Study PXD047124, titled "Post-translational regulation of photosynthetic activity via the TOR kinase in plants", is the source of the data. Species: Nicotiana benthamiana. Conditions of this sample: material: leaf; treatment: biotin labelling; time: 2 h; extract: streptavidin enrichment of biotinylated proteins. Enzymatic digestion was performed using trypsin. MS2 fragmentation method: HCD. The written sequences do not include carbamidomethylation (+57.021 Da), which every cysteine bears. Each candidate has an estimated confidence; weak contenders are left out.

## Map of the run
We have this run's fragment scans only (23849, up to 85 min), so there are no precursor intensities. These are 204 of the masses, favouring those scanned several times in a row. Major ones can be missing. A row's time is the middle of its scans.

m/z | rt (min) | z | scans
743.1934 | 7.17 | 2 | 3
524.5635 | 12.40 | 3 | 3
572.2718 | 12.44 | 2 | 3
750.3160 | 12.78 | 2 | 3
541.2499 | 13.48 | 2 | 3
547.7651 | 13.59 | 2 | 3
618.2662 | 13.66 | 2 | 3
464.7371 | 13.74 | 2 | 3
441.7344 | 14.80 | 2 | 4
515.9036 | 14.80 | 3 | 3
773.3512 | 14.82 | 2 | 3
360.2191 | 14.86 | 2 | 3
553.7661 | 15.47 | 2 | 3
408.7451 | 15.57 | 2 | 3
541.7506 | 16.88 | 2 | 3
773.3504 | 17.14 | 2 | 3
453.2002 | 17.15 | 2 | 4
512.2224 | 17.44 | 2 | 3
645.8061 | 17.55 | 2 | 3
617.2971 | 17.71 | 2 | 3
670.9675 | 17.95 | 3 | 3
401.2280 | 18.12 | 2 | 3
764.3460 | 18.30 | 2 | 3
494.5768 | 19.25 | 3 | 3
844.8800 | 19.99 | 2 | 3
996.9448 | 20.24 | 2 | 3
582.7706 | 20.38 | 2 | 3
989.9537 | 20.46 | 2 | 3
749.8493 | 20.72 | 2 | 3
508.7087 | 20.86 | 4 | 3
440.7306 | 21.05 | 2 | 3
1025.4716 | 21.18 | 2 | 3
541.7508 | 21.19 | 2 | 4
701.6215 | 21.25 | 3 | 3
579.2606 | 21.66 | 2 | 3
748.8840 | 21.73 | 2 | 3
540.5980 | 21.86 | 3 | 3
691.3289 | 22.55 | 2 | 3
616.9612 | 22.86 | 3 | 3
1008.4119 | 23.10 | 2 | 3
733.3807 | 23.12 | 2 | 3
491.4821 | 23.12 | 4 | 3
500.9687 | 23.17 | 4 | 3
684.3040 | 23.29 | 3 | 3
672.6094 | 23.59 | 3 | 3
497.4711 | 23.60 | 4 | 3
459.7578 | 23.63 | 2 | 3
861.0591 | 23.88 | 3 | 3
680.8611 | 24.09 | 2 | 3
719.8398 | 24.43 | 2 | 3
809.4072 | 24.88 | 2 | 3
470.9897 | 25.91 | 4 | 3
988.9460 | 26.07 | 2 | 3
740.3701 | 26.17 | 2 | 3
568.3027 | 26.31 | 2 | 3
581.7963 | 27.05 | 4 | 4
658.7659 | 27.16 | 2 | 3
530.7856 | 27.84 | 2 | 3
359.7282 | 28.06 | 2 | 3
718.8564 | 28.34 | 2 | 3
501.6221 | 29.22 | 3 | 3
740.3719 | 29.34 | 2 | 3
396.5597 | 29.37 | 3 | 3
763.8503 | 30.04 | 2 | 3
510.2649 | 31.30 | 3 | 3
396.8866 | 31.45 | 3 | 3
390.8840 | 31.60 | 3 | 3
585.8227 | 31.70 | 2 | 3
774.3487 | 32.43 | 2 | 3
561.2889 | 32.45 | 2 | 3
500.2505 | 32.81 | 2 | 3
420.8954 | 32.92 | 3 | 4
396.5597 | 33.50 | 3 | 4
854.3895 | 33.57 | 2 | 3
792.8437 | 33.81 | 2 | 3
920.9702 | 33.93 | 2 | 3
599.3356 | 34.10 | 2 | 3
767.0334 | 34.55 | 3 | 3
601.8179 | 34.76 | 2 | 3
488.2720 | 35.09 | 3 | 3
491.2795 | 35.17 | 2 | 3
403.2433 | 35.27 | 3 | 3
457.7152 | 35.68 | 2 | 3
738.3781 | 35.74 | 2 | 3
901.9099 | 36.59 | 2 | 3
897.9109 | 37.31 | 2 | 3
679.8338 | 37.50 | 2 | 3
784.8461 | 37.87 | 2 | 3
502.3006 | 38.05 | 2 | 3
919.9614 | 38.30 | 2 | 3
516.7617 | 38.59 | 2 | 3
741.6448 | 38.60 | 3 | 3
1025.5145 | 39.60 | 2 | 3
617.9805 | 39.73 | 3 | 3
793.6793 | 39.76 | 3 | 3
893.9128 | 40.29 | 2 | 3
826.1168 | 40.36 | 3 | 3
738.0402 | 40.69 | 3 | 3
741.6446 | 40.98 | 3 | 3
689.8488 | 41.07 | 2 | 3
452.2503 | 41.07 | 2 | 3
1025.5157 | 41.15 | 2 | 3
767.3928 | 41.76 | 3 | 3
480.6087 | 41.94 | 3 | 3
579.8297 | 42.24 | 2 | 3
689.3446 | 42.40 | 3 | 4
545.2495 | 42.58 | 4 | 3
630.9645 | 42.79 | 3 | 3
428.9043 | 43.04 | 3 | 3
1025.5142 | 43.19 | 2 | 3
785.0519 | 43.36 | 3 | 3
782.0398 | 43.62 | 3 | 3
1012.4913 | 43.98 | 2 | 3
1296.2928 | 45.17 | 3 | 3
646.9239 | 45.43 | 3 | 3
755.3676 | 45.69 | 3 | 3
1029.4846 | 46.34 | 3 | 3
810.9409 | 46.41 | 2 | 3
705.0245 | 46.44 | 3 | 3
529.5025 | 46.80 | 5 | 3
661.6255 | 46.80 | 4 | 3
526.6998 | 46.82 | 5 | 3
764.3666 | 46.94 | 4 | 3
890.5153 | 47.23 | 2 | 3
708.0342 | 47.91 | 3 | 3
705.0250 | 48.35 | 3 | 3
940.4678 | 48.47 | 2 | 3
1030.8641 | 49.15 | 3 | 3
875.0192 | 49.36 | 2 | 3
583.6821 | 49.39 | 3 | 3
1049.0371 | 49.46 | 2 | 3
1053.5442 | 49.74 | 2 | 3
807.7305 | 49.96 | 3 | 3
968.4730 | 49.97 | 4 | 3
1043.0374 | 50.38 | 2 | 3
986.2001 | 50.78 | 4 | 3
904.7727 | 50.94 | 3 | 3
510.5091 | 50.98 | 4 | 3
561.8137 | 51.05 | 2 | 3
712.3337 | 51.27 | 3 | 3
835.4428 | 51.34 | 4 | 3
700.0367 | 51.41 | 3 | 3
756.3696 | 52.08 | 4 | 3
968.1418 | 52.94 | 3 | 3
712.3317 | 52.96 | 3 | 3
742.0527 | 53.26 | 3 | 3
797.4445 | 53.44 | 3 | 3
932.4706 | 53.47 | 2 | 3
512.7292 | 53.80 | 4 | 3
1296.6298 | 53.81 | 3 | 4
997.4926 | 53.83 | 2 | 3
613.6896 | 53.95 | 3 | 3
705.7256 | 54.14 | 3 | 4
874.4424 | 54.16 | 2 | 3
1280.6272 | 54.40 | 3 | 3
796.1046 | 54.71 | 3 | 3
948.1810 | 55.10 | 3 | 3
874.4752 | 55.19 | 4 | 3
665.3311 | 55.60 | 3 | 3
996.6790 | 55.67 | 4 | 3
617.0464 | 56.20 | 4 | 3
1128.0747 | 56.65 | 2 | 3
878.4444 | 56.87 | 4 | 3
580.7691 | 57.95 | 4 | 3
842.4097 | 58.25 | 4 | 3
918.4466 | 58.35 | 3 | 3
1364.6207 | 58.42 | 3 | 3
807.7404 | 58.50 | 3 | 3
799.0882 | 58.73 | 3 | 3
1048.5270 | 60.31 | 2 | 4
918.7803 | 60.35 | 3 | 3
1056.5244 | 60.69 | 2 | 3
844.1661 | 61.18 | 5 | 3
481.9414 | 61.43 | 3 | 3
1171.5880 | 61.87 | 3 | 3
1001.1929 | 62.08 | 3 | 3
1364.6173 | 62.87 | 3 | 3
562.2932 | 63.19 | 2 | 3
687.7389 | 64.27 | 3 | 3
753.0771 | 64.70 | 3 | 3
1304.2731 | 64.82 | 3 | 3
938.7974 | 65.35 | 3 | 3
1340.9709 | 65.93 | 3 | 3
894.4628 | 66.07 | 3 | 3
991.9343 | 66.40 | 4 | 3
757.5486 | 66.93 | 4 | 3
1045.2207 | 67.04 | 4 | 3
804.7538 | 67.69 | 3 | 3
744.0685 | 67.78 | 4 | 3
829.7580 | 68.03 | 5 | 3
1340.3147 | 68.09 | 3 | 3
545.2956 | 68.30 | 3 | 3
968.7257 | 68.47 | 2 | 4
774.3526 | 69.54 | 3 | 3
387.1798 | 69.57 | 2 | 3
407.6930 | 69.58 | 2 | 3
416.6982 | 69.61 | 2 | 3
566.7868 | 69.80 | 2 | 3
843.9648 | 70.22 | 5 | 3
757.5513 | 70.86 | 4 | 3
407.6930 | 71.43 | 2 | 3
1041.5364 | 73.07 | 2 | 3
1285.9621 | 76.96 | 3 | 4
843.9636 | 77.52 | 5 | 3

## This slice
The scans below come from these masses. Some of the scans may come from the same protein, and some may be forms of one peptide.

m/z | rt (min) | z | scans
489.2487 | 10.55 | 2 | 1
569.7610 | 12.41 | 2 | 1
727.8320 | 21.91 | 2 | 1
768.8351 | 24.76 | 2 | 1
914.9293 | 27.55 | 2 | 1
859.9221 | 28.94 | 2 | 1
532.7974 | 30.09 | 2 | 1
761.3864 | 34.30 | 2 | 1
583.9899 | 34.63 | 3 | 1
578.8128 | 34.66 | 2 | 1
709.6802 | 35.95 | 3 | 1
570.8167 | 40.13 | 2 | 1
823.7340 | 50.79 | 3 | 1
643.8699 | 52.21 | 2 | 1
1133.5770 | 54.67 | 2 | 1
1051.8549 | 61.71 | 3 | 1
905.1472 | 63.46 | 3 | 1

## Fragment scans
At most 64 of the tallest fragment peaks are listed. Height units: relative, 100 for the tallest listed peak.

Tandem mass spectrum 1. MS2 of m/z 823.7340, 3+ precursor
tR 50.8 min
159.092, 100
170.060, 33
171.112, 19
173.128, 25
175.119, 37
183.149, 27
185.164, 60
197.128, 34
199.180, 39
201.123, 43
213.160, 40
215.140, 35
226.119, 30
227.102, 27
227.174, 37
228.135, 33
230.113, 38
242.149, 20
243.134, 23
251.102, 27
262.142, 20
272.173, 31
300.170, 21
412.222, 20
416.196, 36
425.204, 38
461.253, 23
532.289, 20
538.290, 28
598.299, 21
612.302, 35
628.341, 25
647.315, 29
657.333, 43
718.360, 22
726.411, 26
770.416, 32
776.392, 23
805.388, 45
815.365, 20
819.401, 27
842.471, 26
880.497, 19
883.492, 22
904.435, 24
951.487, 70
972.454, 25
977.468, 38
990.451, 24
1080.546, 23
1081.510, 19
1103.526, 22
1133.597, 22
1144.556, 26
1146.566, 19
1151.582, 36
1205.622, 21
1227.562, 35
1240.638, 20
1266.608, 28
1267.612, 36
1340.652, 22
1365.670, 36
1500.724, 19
Proposed peptide: LSDPAQYQSIVDAEWNIIYDK via the M+1 peak, 90%
Source protein: T-complex protein 1 subunit eta (LOC104236456, A0A1U7XG93, Nicotiana sylvestris)
Interpreted peaks: 262.14 is y2, 425.20 is y3, 538.29 is y4, 951.49 is y7, 1080.55 is y8, 1151.58 is y9, 1266.61 is y10, 1365.67 is y11, 718.36 is y18³⁺, 201.12 is b2, 612.30 is b6, 990.45 is b9, 1103.53 is b10, 972.45 is b9-H2O, 173.13 is a2, 159.09 is immonium W, 1267.61 is y10 M+1

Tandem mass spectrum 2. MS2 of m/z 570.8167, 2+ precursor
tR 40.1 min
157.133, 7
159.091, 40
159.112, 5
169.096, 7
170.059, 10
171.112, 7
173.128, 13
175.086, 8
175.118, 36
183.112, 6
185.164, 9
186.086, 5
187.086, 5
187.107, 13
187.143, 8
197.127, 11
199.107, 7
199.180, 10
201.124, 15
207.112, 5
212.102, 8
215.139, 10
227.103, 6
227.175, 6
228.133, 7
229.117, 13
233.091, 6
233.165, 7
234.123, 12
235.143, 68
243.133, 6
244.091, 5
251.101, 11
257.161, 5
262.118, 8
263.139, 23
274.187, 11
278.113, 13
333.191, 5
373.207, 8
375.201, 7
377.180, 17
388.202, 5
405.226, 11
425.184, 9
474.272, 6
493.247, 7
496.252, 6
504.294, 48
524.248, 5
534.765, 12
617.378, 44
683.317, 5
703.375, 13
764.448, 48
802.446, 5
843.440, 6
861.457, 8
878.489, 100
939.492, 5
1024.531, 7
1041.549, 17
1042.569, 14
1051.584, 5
Proposed peptide: VYNFIVMVR, 99%
Source protein: Glutathione S-transferase (GSTU4, F8UV60, Nicotiana benthamiana)
Interpreted peaks: 175.12 is y1, 274.19 is y2, 405.23 is y3, 504.29 is y4, 617.38 is y5, 764.45 is y6, 878.49 is y7, 1041.55 is y8, 263.14 is b2, 377.18 is b3, 524.25 is b4, 257.16 is y2-NH3, 388.20 is y3-NH3, 861.46 is y7-NH3, 1024.53 is y8-NH3, 235.14 is a2, 496.25 is a4, 234.12 is internal-NF-CO, 262.12 is internal-NF, 278.11 is internal-YN, 375.20 is internal-NFI, 425.18 is internal-YNF, 474.27 is internal-NFIV

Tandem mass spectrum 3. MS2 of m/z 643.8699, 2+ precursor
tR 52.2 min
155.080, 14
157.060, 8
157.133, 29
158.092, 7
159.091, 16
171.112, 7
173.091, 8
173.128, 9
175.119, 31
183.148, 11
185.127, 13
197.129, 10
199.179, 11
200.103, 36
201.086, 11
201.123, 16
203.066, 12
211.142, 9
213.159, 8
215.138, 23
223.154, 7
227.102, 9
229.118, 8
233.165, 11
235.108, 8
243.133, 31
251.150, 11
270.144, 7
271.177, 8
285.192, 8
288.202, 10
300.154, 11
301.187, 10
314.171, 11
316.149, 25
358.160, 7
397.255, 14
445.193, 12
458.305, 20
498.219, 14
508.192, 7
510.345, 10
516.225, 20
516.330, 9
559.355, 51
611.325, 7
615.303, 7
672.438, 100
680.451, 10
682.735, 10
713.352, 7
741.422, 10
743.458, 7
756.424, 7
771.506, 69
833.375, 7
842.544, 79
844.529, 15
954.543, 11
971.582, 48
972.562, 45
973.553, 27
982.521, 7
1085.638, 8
Proposed peptide: SDLEAVLTAVLR, 99%
Source protein: TLD domain-containing protein 1 (LOC104219564, A0A1U7VKP5, Nicotiana sylvestris)
Interpreted peaks: 175.12 is y1, 288.20 is y2, 458.31 is y4, 559.36 is y5, 672.44 is y6, 771.51 is y7, 842.54 is y8, 971.58 is y9, 203.07 is b2, 316.15 is b3, 445.19 is b4, 516.23 is b5, 615.30 is b6, 158.09 is y1-NH3, 271.18 is y2-NH3, 498.22 is b5-H2O, 155.08 is internal-TA-H2O, 171.11 is internal-AV, 173.09 is internal-TA, 197.13 is internal-LT-H2O, 201.09 is internal-EA, 201.12 is internal-DL-CO, 213.16 is internal-VL, 215.14 is internal-LT, 229.12 is internal-DL, 243.13 is internal-LE, 300.15 is internal-EAV, 314.17 is internal-LEA, 358.16 is internal-DLE

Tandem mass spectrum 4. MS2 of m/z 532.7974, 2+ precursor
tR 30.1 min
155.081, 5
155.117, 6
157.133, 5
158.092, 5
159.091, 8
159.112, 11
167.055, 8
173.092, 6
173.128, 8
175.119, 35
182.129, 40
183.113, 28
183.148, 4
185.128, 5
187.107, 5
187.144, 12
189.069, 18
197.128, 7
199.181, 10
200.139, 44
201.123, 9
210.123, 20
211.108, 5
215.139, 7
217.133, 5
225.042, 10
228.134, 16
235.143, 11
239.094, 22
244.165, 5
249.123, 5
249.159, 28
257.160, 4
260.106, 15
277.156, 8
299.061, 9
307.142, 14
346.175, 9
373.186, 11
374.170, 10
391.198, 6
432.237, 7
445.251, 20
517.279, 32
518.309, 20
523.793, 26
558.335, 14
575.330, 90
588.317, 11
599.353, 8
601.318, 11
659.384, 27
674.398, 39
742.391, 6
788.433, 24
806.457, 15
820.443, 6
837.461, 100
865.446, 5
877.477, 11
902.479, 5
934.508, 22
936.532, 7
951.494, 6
Proposed peptide: QVYVGPFVR, 99%
Source protein: Polyadenylate-binding protein (LOC104219259, A0A1U7W1T0, Nicotiana sylvestris)
Interpreted peaks: 175.12 is y1, 518.31 is y4, 575.33 is y5, 674.40 is y6, 837.46 is y7, 936.53 is y8, 228.13 is b2, 391.20 is b3, 158.09 is y1-NH3, 257.16 is y2-NH3, 210.12 is b2-H2O, 211.11 is b2-NH3, 373.19 is b3-H2O, 374.17 is b3-NH3, 200.14 is a2, 523.79 is parent-H2O²⁺, 155.08 is internal-GP

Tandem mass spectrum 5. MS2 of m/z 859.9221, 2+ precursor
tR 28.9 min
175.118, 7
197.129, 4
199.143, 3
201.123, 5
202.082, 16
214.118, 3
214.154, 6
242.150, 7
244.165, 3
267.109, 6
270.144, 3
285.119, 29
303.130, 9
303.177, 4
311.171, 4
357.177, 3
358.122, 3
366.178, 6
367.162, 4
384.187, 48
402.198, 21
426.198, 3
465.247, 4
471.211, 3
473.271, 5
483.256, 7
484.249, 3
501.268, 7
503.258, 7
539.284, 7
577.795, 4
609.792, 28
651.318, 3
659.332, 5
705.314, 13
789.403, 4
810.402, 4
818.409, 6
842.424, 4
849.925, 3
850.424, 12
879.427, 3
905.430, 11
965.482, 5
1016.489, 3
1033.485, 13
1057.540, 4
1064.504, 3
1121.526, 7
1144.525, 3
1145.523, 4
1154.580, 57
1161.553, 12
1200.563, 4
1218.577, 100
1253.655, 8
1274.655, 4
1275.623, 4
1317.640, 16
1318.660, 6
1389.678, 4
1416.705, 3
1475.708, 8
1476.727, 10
Proposed peptide: NSTVVPGGGAIDM[+15.9949]EISR, 99%
Source protein: T-complex protein 1 subunit eta (LOC104236456, A0A1U7XG93, Nicotiana sylvestris)
Interpreted peaks: 175.12 is y1, 651.32 is y5, 879.43 is y7, 1064.50 is y10, 1121.53 is y11, 1218.58 is y12, 609.79 is y12²⁺, 1317.64 is y13, 659.33 is y13²⁺, 1416.71 is y14, 202.08 is b2, 303.13 is b3, 402.20 is b4, 501.27 is b5, 1154.58 is y12-CH4SO, 1200.56 is y12-H2O, 577.80 is y12-CH4SO²⁺, 1253.66 is y13-CH4SO, 285.12 is b3-H2O, 384.19 is b4-H2O, 483.26 is b5-H2O, 484.25 is b5-NH3, 473.27 is a5, 197.13 is internal-VP, 199.14 is internal-VV, 201.12 is internal-TV, 242.15 is internal-GAI, 311.17 is internal-VPGG, 357.18 is internal-GAID

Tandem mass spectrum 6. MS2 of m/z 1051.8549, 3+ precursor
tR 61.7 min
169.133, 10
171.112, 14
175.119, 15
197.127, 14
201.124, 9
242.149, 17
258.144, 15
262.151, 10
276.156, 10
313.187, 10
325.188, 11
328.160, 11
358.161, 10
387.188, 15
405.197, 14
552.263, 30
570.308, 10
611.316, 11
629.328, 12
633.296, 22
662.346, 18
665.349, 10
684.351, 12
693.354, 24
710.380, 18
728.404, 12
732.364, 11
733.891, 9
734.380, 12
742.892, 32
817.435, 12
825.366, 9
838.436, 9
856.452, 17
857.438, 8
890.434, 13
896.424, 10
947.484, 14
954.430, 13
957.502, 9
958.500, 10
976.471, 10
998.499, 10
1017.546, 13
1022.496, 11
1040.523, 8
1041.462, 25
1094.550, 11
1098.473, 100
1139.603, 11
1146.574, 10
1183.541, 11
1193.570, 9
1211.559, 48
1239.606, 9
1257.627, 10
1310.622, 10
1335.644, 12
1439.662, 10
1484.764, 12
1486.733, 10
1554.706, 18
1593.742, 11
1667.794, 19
Proposed peptide: VAAATGGTVQTTVNNVIDEVLGSCELFEEK via the M+2 peak, 99%
Source protein: T-complex protein 1 subunit eta (LOC104236456, A0A1U7XG93, Nicotiana sylvestris)
Interpreted peaks: 276.16 is y2, 405.20 is y3, 552.26 is y4, 665.35 is y5, 954.43 is y7, 1041.46 is y8, 1098.47 is y9, 1211.56 is y10, 1310.62 is y11, 1439.66 is y12, 1554.71 is y13, 1667.79 is y14, 171.11 is b2, 242.15 is b3, 313.19 is b4, 629.33 is b8, 728.40 is b9, 856.45 is b10, 957.50 is b11, 1484.76 is b16, 258.14 is y2-H2O, 387.19 is y3-H2O, 1193.57 is y10-H2O, 611.32 is b8-H2O, 710.38 is b9-H2O, 838.44 is b10-H2O, 1040.52 is b12-H2O, 1139.60 is b13-H2O, 201.12 is internal-TV, 328.16 is internal-VNN, 358.16 is internal-IDE, 958.50 is b11 M+1

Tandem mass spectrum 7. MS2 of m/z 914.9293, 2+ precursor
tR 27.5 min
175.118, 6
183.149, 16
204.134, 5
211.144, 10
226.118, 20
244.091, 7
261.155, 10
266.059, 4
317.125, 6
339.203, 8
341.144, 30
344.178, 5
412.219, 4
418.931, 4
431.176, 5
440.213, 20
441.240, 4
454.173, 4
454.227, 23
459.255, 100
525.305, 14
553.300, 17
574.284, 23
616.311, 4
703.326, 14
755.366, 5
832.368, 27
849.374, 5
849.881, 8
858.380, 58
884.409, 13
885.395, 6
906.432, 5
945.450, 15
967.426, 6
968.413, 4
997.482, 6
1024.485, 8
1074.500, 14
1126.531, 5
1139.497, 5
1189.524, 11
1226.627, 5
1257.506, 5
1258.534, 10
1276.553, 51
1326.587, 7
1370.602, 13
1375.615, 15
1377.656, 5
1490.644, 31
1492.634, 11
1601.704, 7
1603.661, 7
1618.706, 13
Proposed peptide: LPQDVSDEIEEDPTGGK, 99%
Source protein: Splicing factor 3B subunit 3-like (LOC104243777, A0A1U7Y2G3, Nicotiana sylvestris)
Interpreted peaks: 204.13 is y2, 261.16 is y3, 459.26 is y5, 574.28 is y6, 703.33 is y7, 832.37 is y8, 945.45 is y9, 1074.50 is y10, 1189.52 is y11, 1276.55 is y12, 1375.62 is y13, 1490.64 is y14, 1618.71 is y15, 858.38 is y16²⁺, 211.14 is b2, 339.20 is b3, 454.23 is b4, 553.30 is b5, 755.37 is b7, 884.41 is b8, 997.48 is b9, 1126.53 is b10, 1370.60 is b12, 441.24 is y5-H2O, 1258.53 is y12-H2O, 1601.70 is y15-NH3, 849.37 is y16-H2O²⁺, 849.88 is y16-NH3²⁺, 183.15 is a2, 525.31 is a5, 226.12 is internal-PQ, 244.09 is internal-QD, 341.14 is internal-PQD, 431.18 is internal-VSDE, 440.21 is internal-PQDV

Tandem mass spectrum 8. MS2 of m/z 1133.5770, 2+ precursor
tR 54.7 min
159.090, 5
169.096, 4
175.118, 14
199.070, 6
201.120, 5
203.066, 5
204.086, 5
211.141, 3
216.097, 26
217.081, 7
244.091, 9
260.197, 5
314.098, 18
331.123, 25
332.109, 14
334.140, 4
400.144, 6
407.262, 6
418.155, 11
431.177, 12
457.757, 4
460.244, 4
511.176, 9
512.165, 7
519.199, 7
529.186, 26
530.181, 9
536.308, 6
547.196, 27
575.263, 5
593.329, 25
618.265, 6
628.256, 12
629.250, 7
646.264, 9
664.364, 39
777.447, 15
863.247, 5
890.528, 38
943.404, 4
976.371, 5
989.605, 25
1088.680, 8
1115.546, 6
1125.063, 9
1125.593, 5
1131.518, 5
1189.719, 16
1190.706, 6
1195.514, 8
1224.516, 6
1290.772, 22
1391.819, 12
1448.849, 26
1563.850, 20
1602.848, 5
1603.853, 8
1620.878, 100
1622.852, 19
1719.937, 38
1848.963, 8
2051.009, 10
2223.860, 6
Proposed peptide: SQDSEVGDGTTTVVLLAGEFLK, 99%
Source protein: T-complex protein 1 subunit eta (LOC104236456, A0A1U7XG93, Nicotiana sylvestris)
Interpreted peaks: 260.20 is y2, 407.26 is y3, 536.31 is y4, 593.33 is y5, 664.36 is y6, 777.45 is y7, 890.53 is y8, 989.61 is y9, 1088.68 is y10, 1189.72 is y11, 1290.77 is y12, 1391.82 is y13, 1448.85 is y14, 1563.85 is y15, 1620.88 is y16, 1719.94 is y17, 1848.96 is y18, 216.10 is b2, 331.12 is b3, 418.16 is b4, 547.20 is b5, 646.26 is b6, 976.37 is b10, 1602.85 is y16-H2O, 1603.85 is y16-NH3, 199.07 is b2-NH3, 314.10 is b3-NH3, 400.14 is b4-H2O, 529.19 is b5-H2O, 530.18 is b5-NH3, 628.26 is b6-H2O, 629.25 is b6-NH3, 519.20 is a5, 1125.06 is parent-NH3²⁺, 203.07 is internal-DS, 217.08 is internal-SE, 244.09 is internal-QD, 332.11 is internal-DSE, 334.14 is internal-GEF, 431.18 is internal-DSEV

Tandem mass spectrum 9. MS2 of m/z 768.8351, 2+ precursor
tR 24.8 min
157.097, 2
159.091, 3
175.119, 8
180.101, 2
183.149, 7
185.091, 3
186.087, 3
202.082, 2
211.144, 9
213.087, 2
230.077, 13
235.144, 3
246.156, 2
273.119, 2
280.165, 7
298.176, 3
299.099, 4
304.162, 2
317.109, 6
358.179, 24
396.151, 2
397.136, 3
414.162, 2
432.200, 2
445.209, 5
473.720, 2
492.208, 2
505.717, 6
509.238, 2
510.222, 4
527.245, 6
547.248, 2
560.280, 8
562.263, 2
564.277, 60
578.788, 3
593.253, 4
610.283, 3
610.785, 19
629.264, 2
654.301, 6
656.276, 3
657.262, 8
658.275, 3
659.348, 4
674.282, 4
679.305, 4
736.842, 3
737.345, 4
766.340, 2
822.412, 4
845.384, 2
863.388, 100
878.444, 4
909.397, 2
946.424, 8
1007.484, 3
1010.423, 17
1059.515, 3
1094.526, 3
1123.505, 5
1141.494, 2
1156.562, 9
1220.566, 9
Proposed peptide: DNSPLM[+15.9949]PSDPYER, 99%
Source protein: Glutathione S-transferase (GSTU4, F8UV60, Nicotiana benthamiana)
Interpreted peaks: 175.12 is y1, 304.16 is y2, 564.28 is y4, 679.31 is y5, 766.34 is y6, 863.39 is y7, 432.20 is y7²⁺, 1010.42 is y8, 505.72 is y8²⁺, 1123.51 is y9, 562.26 is y9²⁺, 1220.57 is y10, 610.79 is y10²⁺, 654.30 is y11²⁺, 230.08 is b2, 317.11 is b3, 414.16 is b4, 527.25 is b5, 674.28 is b6, 547.25 is y4-NH3, 845.38 is y7-H2O, 946.42 is y8-CH4SO, 473.72 is y8-CH4SO²⁺, 1059.52 is y9-CH4SO, 1156.56 is y10-CH4SO, 578.79 is y10-CH4SO²⁺, 299.10 is b3-H2O, 396.15 is b4-H2O, 397.14 is b4-NH3, 509.24 is b5-H2O, 510.22 is b5-NH3, 610.28 is b6-CH4SO, 656.28 is b6-H2O, 657.26 is b6-NH3, 909.40 is b9-CH4SO, 202.08 is a2, 157.10 is internal-SP-CO, 183.15 is internal-PL-CO, 185.09 is internal-SP, 211.14 is internal-PL, 213.09 is internal-DP, 280.17 is internal-SPL-H2O, 298.18 is internal-SPL, 358.18 is internal-PLM[+15.9949], 445.21 is internal-SPLM[+15.9949]

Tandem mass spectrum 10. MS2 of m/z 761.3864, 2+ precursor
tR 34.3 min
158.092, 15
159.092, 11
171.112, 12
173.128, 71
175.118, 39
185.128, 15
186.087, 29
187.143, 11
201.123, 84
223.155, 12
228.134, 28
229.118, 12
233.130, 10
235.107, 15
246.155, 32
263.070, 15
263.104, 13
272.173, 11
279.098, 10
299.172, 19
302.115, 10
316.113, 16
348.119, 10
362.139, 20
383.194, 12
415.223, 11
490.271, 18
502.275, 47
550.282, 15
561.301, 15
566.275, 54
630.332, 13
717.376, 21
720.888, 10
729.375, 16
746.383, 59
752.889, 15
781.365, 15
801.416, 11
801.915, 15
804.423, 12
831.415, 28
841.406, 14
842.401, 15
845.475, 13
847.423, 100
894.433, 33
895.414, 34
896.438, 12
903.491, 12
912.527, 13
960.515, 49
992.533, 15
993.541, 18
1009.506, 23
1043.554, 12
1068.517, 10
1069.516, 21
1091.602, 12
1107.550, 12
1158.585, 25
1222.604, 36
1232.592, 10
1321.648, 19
Proposed peptide: TVVDM[+15.9949]ITGQLSDAR, 99%
Source protein: Splicing factor 3B subunit 3-like (LOC104243777, A0A1U7Y2G3, Nicotiana sylvestris)
Interpreted peaks: 175.12 is y1, 246.16 is y2, 561.30 is y5, 746.38 is y7, 847.42 is y8, 960.52 is y9, 1107.55 is y10, 1321.65 is y12, 201.12 is b2, 415.22 is b4, 158.09 is y1-NH3, 1043.55 is y10-CH4SO, 1158.59 is y11-CH4SO, 173.13 is a2, 299.17 is internal-GQL, 362.14 is internal-VDM[+15.9949]

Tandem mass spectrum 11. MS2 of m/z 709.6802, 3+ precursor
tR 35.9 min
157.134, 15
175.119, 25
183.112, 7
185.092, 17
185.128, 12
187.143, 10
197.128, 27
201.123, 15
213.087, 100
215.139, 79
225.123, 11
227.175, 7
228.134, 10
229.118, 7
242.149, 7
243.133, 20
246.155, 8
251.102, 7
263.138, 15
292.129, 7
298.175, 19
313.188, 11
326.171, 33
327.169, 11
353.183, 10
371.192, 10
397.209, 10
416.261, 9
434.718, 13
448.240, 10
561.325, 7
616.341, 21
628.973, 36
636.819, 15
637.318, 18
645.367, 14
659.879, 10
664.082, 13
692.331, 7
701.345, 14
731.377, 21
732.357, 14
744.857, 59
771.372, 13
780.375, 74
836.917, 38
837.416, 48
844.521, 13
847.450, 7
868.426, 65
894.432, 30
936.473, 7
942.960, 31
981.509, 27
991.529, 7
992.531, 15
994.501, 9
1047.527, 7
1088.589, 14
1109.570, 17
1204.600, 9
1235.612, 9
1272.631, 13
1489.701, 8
Proposed peptide: ELPDIASEYQIHDAEGIAR, 99%
Source protein: Methionine aminopeptidase (LOC104243358, A0A1U7YC67, Nicotiana sylvestris)
Interpreted peaks: 175.12 is y1, 246.16 is y2, 416.26 is y4, 616.34 is y6, 868.43 is y8, 434.72 is y8²⁺, 981.51 is y9, 1109.57 is y10, 1272.63 is y11, 636.82 is y11²⁺, 701.35 is y12²⁺, 744.86 is y13²⁺, 780.38 is y14²⁺, 836.92 is y15²⁺, 894.43 is y16²⁺, 942.96 is y17²⁺, 628.97 is y17³⁺, 243.13 is b2, 692.33 is y12-H2O²⁺, 771.37 is y14-H2O²⁺, 225.12 is b2-H2O, 215.14 is a2, 157.13 is internal-IA-CO, 185.09 is internal-PD-CO, 185.13 is internal-IA, 201.12 is internal-DI-CO, 213.09 is internal-PD, 229.12 is internal-DI, 242.15 is internal-QI, 292.13 is internal-YQ, 326.17 is internal-LPD, 371.19 is internal-AEGI, 397.21 is internal-PDIA, 637.32 is y11²⁺ M+1, 837.42 is y15²⁺ M+1

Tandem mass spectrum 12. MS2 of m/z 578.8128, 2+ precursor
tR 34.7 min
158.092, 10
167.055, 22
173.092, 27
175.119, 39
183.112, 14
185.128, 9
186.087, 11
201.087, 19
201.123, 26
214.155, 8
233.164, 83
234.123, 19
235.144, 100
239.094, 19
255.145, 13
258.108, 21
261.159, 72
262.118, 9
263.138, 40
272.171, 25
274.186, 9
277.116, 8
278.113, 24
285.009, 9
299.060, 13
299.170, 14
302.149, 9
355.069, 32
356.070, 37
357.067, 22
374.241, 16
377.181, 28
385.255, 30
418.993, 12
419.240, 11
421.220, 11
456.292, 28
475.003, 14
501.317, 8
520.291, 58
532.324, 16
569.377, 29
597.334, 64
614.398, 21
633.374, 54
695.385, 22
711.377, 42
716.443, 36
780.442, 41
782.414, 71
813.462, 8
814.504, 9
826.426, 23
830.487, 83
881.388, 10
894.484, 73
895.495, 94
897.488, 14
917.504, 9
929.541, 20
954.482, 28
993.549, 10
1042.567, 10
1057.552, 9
Relative to scan 2, the neutral mass is about 15.99 Da heavier. Shared peaks include that scan's b2, b3, y1 and y2. Moved by the same mass: that scan's y3 to 421.22, y4 to 520.29, y5 to 633.37, y6 to 780.44, y7 to 894.48.
Proposed peptide: VYNFIVM[+15.9949]VR, 99%
Source protein: Glutathione S-transferase (GSTU4, F8UV60, Nicotiana benthamiana)
Interpreted peaks: 175.12 is y1, 274.19 is y2, 421.22 is y3, 520.29 is y4, 633.37 is y5, 780.44 is y6, 894.48 is y7, 1057.55 is y8, 263.14 is b2, 377.18 is b3, 158.09 is y1-NH3, 456.29 is y4-CH4SO, 569.38 is y5-CH4SO, 716.44 is y6-CH4SO, 830.49 is y7-CH4SO, 993.55 is y8-CH4SO, 235.14 is a2
Probable second peptide in the scan: LFLANPDLPR, 2+, precursor 578.33. Ions: 261.16 is b2, 272.17 is y2, 374.24 is b3, 385.26 is y3, 597.33 is y5, 711.38 is y6, 782.41 is y7, 895.50 is y8, 1042.57 is y9

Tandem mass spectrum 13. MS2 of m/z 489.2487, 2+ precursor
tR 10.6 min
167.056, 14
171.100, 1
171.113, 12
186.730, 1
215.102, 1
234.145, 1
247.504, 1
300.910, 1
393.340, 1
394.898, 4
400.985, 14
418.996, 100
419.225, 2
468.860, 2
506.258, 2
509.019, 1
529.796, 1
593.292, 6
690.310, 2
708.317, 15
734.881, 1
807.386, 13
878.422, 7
Proposed peptide: VAVDSSGQSK, 99%
Source protein: Polyadenylate-binding protein (LOC104219259, A0A1U7W1T0, Nicotiana sylvestris)
Interpreted peaks: 234.15 is y2, 419.23 is y4, 506.26 is y5, 593.29 is y6, 708.32 is y7, 807.39 is y8, 878.42 is y9, 171.11 is b2, 690.31 is y7-H2O

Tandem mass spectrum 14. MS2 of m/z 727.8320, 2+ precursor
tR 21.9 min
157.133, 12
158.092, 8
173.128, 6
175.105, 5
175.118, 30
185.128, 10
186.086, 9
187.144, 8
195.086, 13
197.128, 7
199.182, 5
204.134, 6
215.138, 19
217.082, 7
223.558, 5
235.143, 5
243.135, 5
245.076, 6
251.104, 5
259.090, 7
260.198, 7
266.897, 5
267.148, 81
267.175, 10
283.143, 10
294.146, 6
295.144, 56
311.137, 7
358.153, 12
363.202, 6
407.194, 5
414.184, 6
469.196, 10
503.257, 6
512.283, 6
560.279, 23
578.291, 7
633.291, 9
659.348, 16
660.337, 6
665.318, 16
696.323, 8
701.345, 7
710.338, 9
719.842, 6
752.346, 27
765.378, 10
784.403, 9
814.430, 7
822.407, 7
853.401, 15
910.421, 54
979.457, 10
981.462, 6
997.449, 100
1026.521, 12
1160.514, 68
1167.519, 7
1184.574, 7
Proposed peptide: FFYSGTSSSQTSR, 99%
Source protein: Uncharacterized protein C57A10.07 isoform X1 (LOC104222197, A0A1U7VV22, Nicotiana sylvestris)
Interpreted peaks: 175.12 is y1, 363.20 is y3, 578.29 is y5, 665.32 is y6, 752.35 is y7, 853.40 is y8, 910.42 is y9, 997.45 is y10, 1160.51 is y11, 295.14 is b2, 158.09 is y1-NH3, 560.28 is y5-H2O, 267.15 is a2, 251.10 is internal-YS, 283.14 is internal-FY-CO, 311.14 is internal-FY

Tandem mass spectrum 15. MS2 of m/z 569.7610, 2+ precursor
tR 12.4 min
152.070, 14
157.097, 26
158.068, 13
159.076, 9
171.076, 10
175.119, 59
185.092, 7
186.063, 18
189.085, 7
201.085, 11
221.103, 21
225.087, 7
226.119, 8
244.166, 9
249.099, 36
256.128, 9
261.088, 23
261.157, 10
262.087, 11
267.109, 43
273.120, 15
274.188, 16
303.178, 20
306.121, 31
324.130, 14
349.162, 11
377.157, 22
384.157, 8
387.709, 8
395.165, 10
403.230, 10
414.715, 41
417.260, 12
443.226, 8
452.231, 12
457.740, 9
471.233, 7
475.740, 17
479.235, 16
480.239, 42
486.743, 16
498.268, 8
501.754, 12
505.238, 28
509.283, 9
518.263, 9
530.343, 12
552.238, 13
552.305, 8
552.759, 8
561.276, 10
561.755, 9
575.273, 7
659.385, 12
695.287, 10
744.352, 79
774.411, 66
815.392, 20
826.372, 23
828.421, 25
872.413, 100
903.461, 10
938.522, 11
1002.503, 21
Proposed peptide: EHGAPEDEVR, 99%
Source protein: Superoxide dismutase [Cu-Zn] (LOC104239340, A0A1U7XJM1, Nicotiana sylvestris)
Interpreted peaks: 175.12 is y1, 274.19 is y2, 403.23 is y3, 744.35 is y6, 815.39 is y7, 872.41 is y8, 505.24 is y9²⁺, 267.11 is b2, 324.13 is b3, 395.17 is b4, 249.10 is b2-H2O, 306.12 is b3-H2O, 377.16 is b4-H2O, 226.12 is internal-GAP

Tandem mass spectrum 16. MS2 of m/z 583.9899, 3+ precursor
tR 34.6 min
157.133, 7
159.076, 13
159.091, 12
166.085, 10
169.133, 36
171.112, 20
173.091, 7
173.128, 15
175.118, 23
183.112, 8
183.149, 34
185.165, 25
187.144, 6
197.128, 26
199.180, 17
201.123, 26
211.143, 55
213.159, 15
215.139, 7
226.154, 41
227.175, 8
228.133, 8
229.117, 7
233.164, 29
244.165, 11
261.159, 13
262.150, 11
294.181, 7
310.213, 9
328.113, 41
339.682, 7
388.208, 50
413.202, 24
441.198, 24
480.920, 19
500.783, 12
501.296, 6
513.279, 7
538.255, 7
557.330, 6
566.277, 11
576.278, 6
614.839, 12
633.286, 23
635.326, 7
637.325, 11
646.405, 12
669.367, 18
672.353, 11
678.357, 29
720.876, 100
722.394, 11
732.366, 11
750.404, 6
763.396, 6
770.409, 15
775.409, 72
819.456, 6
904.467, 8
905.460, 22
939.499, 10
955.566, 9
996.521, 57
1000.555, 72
Proposed peptide: LPVPDDIPKPPYVGSR, 99%
Source protein: Methionine aminopeptidase (LOC104243358, A0A1U7YC67, Nicotiana sylvestris)
Interpreted peaks: 175.12 is y1, 262.15 is y2, 678.36 is y6, 339.68 is y6²⁺, 775.41 is y7, 388.21 is y7²⁺, 1000.56 is y9, 500.78 is y9²⁺, 557.33 is y10²⁺, 614.84 is y11²⁺, 672.35 is y12²⁺, 720.88 is y13²⁺, 480.92 is y13³⁺, 770.41 is y14²⁺, 211.14 is b2, 310.21 is b3, 637.33 is b6, 750.40 is b7, 183.15 is a2, 169.13 is internal-PV-CO, 197.13 is internal-PV, 201.12 is internal-DI-CO, 226.15 is internal-PK, 229.12 is internal-DI, 294.18 is internal-PVP, 328.11 is internal-PDD, 441.20 is internal-PDDI

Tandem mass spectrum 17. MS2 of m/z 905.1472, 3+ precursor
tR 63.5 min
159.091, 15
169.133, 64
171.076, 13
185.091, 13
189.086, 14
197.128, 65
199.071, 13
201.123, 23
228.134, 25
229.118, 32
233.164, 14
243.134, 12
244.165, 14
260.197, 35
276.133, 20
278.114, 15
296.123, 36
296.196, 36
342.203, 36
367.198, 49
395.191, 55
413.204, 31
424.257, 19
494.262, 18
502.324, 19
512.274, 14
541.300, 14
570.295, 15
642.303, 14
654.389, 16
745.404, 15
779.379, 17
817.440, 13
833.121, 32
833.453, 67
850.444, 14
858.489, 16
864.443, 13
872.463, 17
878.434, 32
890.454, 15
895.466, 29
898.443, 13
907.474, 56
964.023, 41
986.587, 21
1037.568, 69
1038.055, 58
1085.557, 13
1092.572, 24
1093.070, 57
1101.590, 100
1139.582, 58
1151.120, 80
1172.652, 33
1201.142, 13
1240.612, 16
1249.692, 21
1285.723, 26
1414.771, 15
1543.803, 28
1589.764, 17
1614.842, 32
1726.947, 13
Proposed peptide: ESPVVQFLAQAEEIADKLNELELK, 99%
Source protein: Uncharacterized protein LOC104249972 (LOC104249972, A0A1U7Z1N9, Nicotiana sylvestris)
Interpreted peaks: 260.20 is y2, 502.32 is y4, 745.40 is y6, 858.49 is y7, 986.59 is y8, 1172.65 is y10, 1285.72 is y11, 1414.77 is y12, 1543.80 is y13, 1614.84 is y14, 907.47 is y16²⁺, 964.02 is y17²⁺, 1037.57 is y18²⁺, 1101.59 is y19²⁺, 1151.12 is y20²⁺, 833.12 is y22³⁺, 413.20 is b4, 512.27 is b5, 1092.57 is y19-H2O²⁺, 1093.07 is y19-NH3²⁺, 199.07 is b2-H2O, 296.12 is b3-H2O, 395.19 is b4-H2O, 494.26 is b5-H2O, 189.09 is a2, 169.13 is internal-PV-CO, 185.09 is internal-SP, 197.13 is internal-PV, 228.13 is internal-VQ, 243.13 is internal-EI, 276.13 is internal-QF, 296.20 is internal-PVV, 424.26 is internal-PVVQ, 833.45 is y22³⁺ M+1
Probable second peptide in the scan: DLLAQLYPSFAEGATPFFTLNWSK, 3+, precursor 906.12. Ions: 229.12 is b2, 342.20 is b3, 541.30 is b5, 817.44 is b7, 895.47 is y7, 1139.58 is y9

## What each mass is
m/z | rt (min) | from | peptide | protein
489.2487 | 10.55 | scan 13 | VAVDSSGQSK | Polyadenylate-binding protein (A0A1U7W1T0)
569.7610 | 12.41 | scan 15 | EHGAPEDEVR | Superoxide dismutase [Cu-Zn] (A0A1U7XJM1)
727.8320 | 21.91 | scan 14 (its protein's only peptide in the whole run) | FFYSGTSSSQTSR | Uncharacterized protein C57A10.07 isoform X1 (A0A1U7VV22) (rests on one peptide)
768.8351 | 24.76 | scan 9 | DNSPLM[+15.9949]PSDPYER | GSTU4
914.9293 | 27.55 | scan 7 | LPQDVSDEIEEDPTGGK | Splicing factor 3B subunit 3-like (A0A1U7Y2G3)
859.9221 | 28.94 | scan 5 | NSTVVPGGGAIDM[+15.9949]EISR | T-complex protein 1 subunit eta (A0A1U7XG93)
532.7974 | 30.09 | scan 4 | QVYVGPFVR | Polyadenylate-binding protein (A0A1U7W1T0)
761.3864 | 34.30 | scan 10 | TVVDM[+15.9949]ITGQLSDAR | Splicing factor 3B subunit 3-like (A0A1U7Y2G3)
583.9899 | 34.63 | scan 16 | LPVPDDIPKPPYVGSR | Methionine aminopeptidase (A0A1U7YC67)
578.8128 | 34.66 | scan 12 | VYNFIVM[+15.9949]VR | GSTU4
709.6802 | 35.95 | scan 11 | ELPDIASEYQIHDAEGIAR | Methionine aminopeptidase (A0A1U7YC67)
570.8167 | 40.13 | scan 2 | VYNFIVMVR | GSTU4
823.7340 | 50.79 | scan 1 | LSDPAQYQSIVDAEWNIIYDK via the M+1 peak | T-complex protein 1 subunit eta (A0A1U7XG93)
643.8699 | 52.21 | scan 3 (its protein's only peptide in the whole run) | SDLEAVLTAVLR | TLD domain-containing protein 1 (A0A1U7VKP5) (rests on one peptide)
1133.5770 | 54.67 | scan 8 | SQDSEVGDGTTTVVLLAGEFLK | T-complex protein 1 subunit eta (A0A1U7XG93)
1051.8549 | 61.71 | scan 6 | VAAATGGTVQTTVNNVIDEVLGSCELFEEK via the M+2 peak | T-complex protein 1 subunit eta (A0A1U7XG93)
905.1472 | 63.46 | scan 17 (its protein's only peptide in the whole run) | ESPVVQFLAQAEEIADKLNELELK | Uncharacterized protein LOC104249972 (A0A1U7Z1N9) (rests on one peptide)

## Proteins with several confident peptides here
- Scans 1, 5, 6 and 8: 4 peptides of T-complex protein 1 subunit eta (LOC104236456, A0A1U7XG93, Nicotiana sylvestris). These scans cover residues 88-109, 260-280, 325-354 and 405-421 of its 559 residues.
- Scans 2, 9 and 12: 2 peptides of Glutathione S-transferase (GSTU4, F8UV60, Nicotiana benthamiana). These scans cover residues 80-92 and 205-213 of its 221 residues.
- Scans 4 and 13: 2 peptides of Polyadenylate-binding protein (LOC104219259, A0A1U7W1T0, Nicotiana sylvestris). These scans cover residues 146-155 and 184-192 of its 649 residues.
- Scans 7 and 10: 2 peptides of Splicing factor 3B subunit 3-like (LOC104243777, A0A1U7Y2G3, Nicotiana sylvestris). These scans cover residues 672-685 and 1053-1069 of its 1211 residues.
- Scans 11 and 16: 2 peptides of Methionine aminopeptidase (LOC104243358, A0A1U7YC67, Nicotiana sylvestris). These scans cover residues 90-124 of its 359 residues.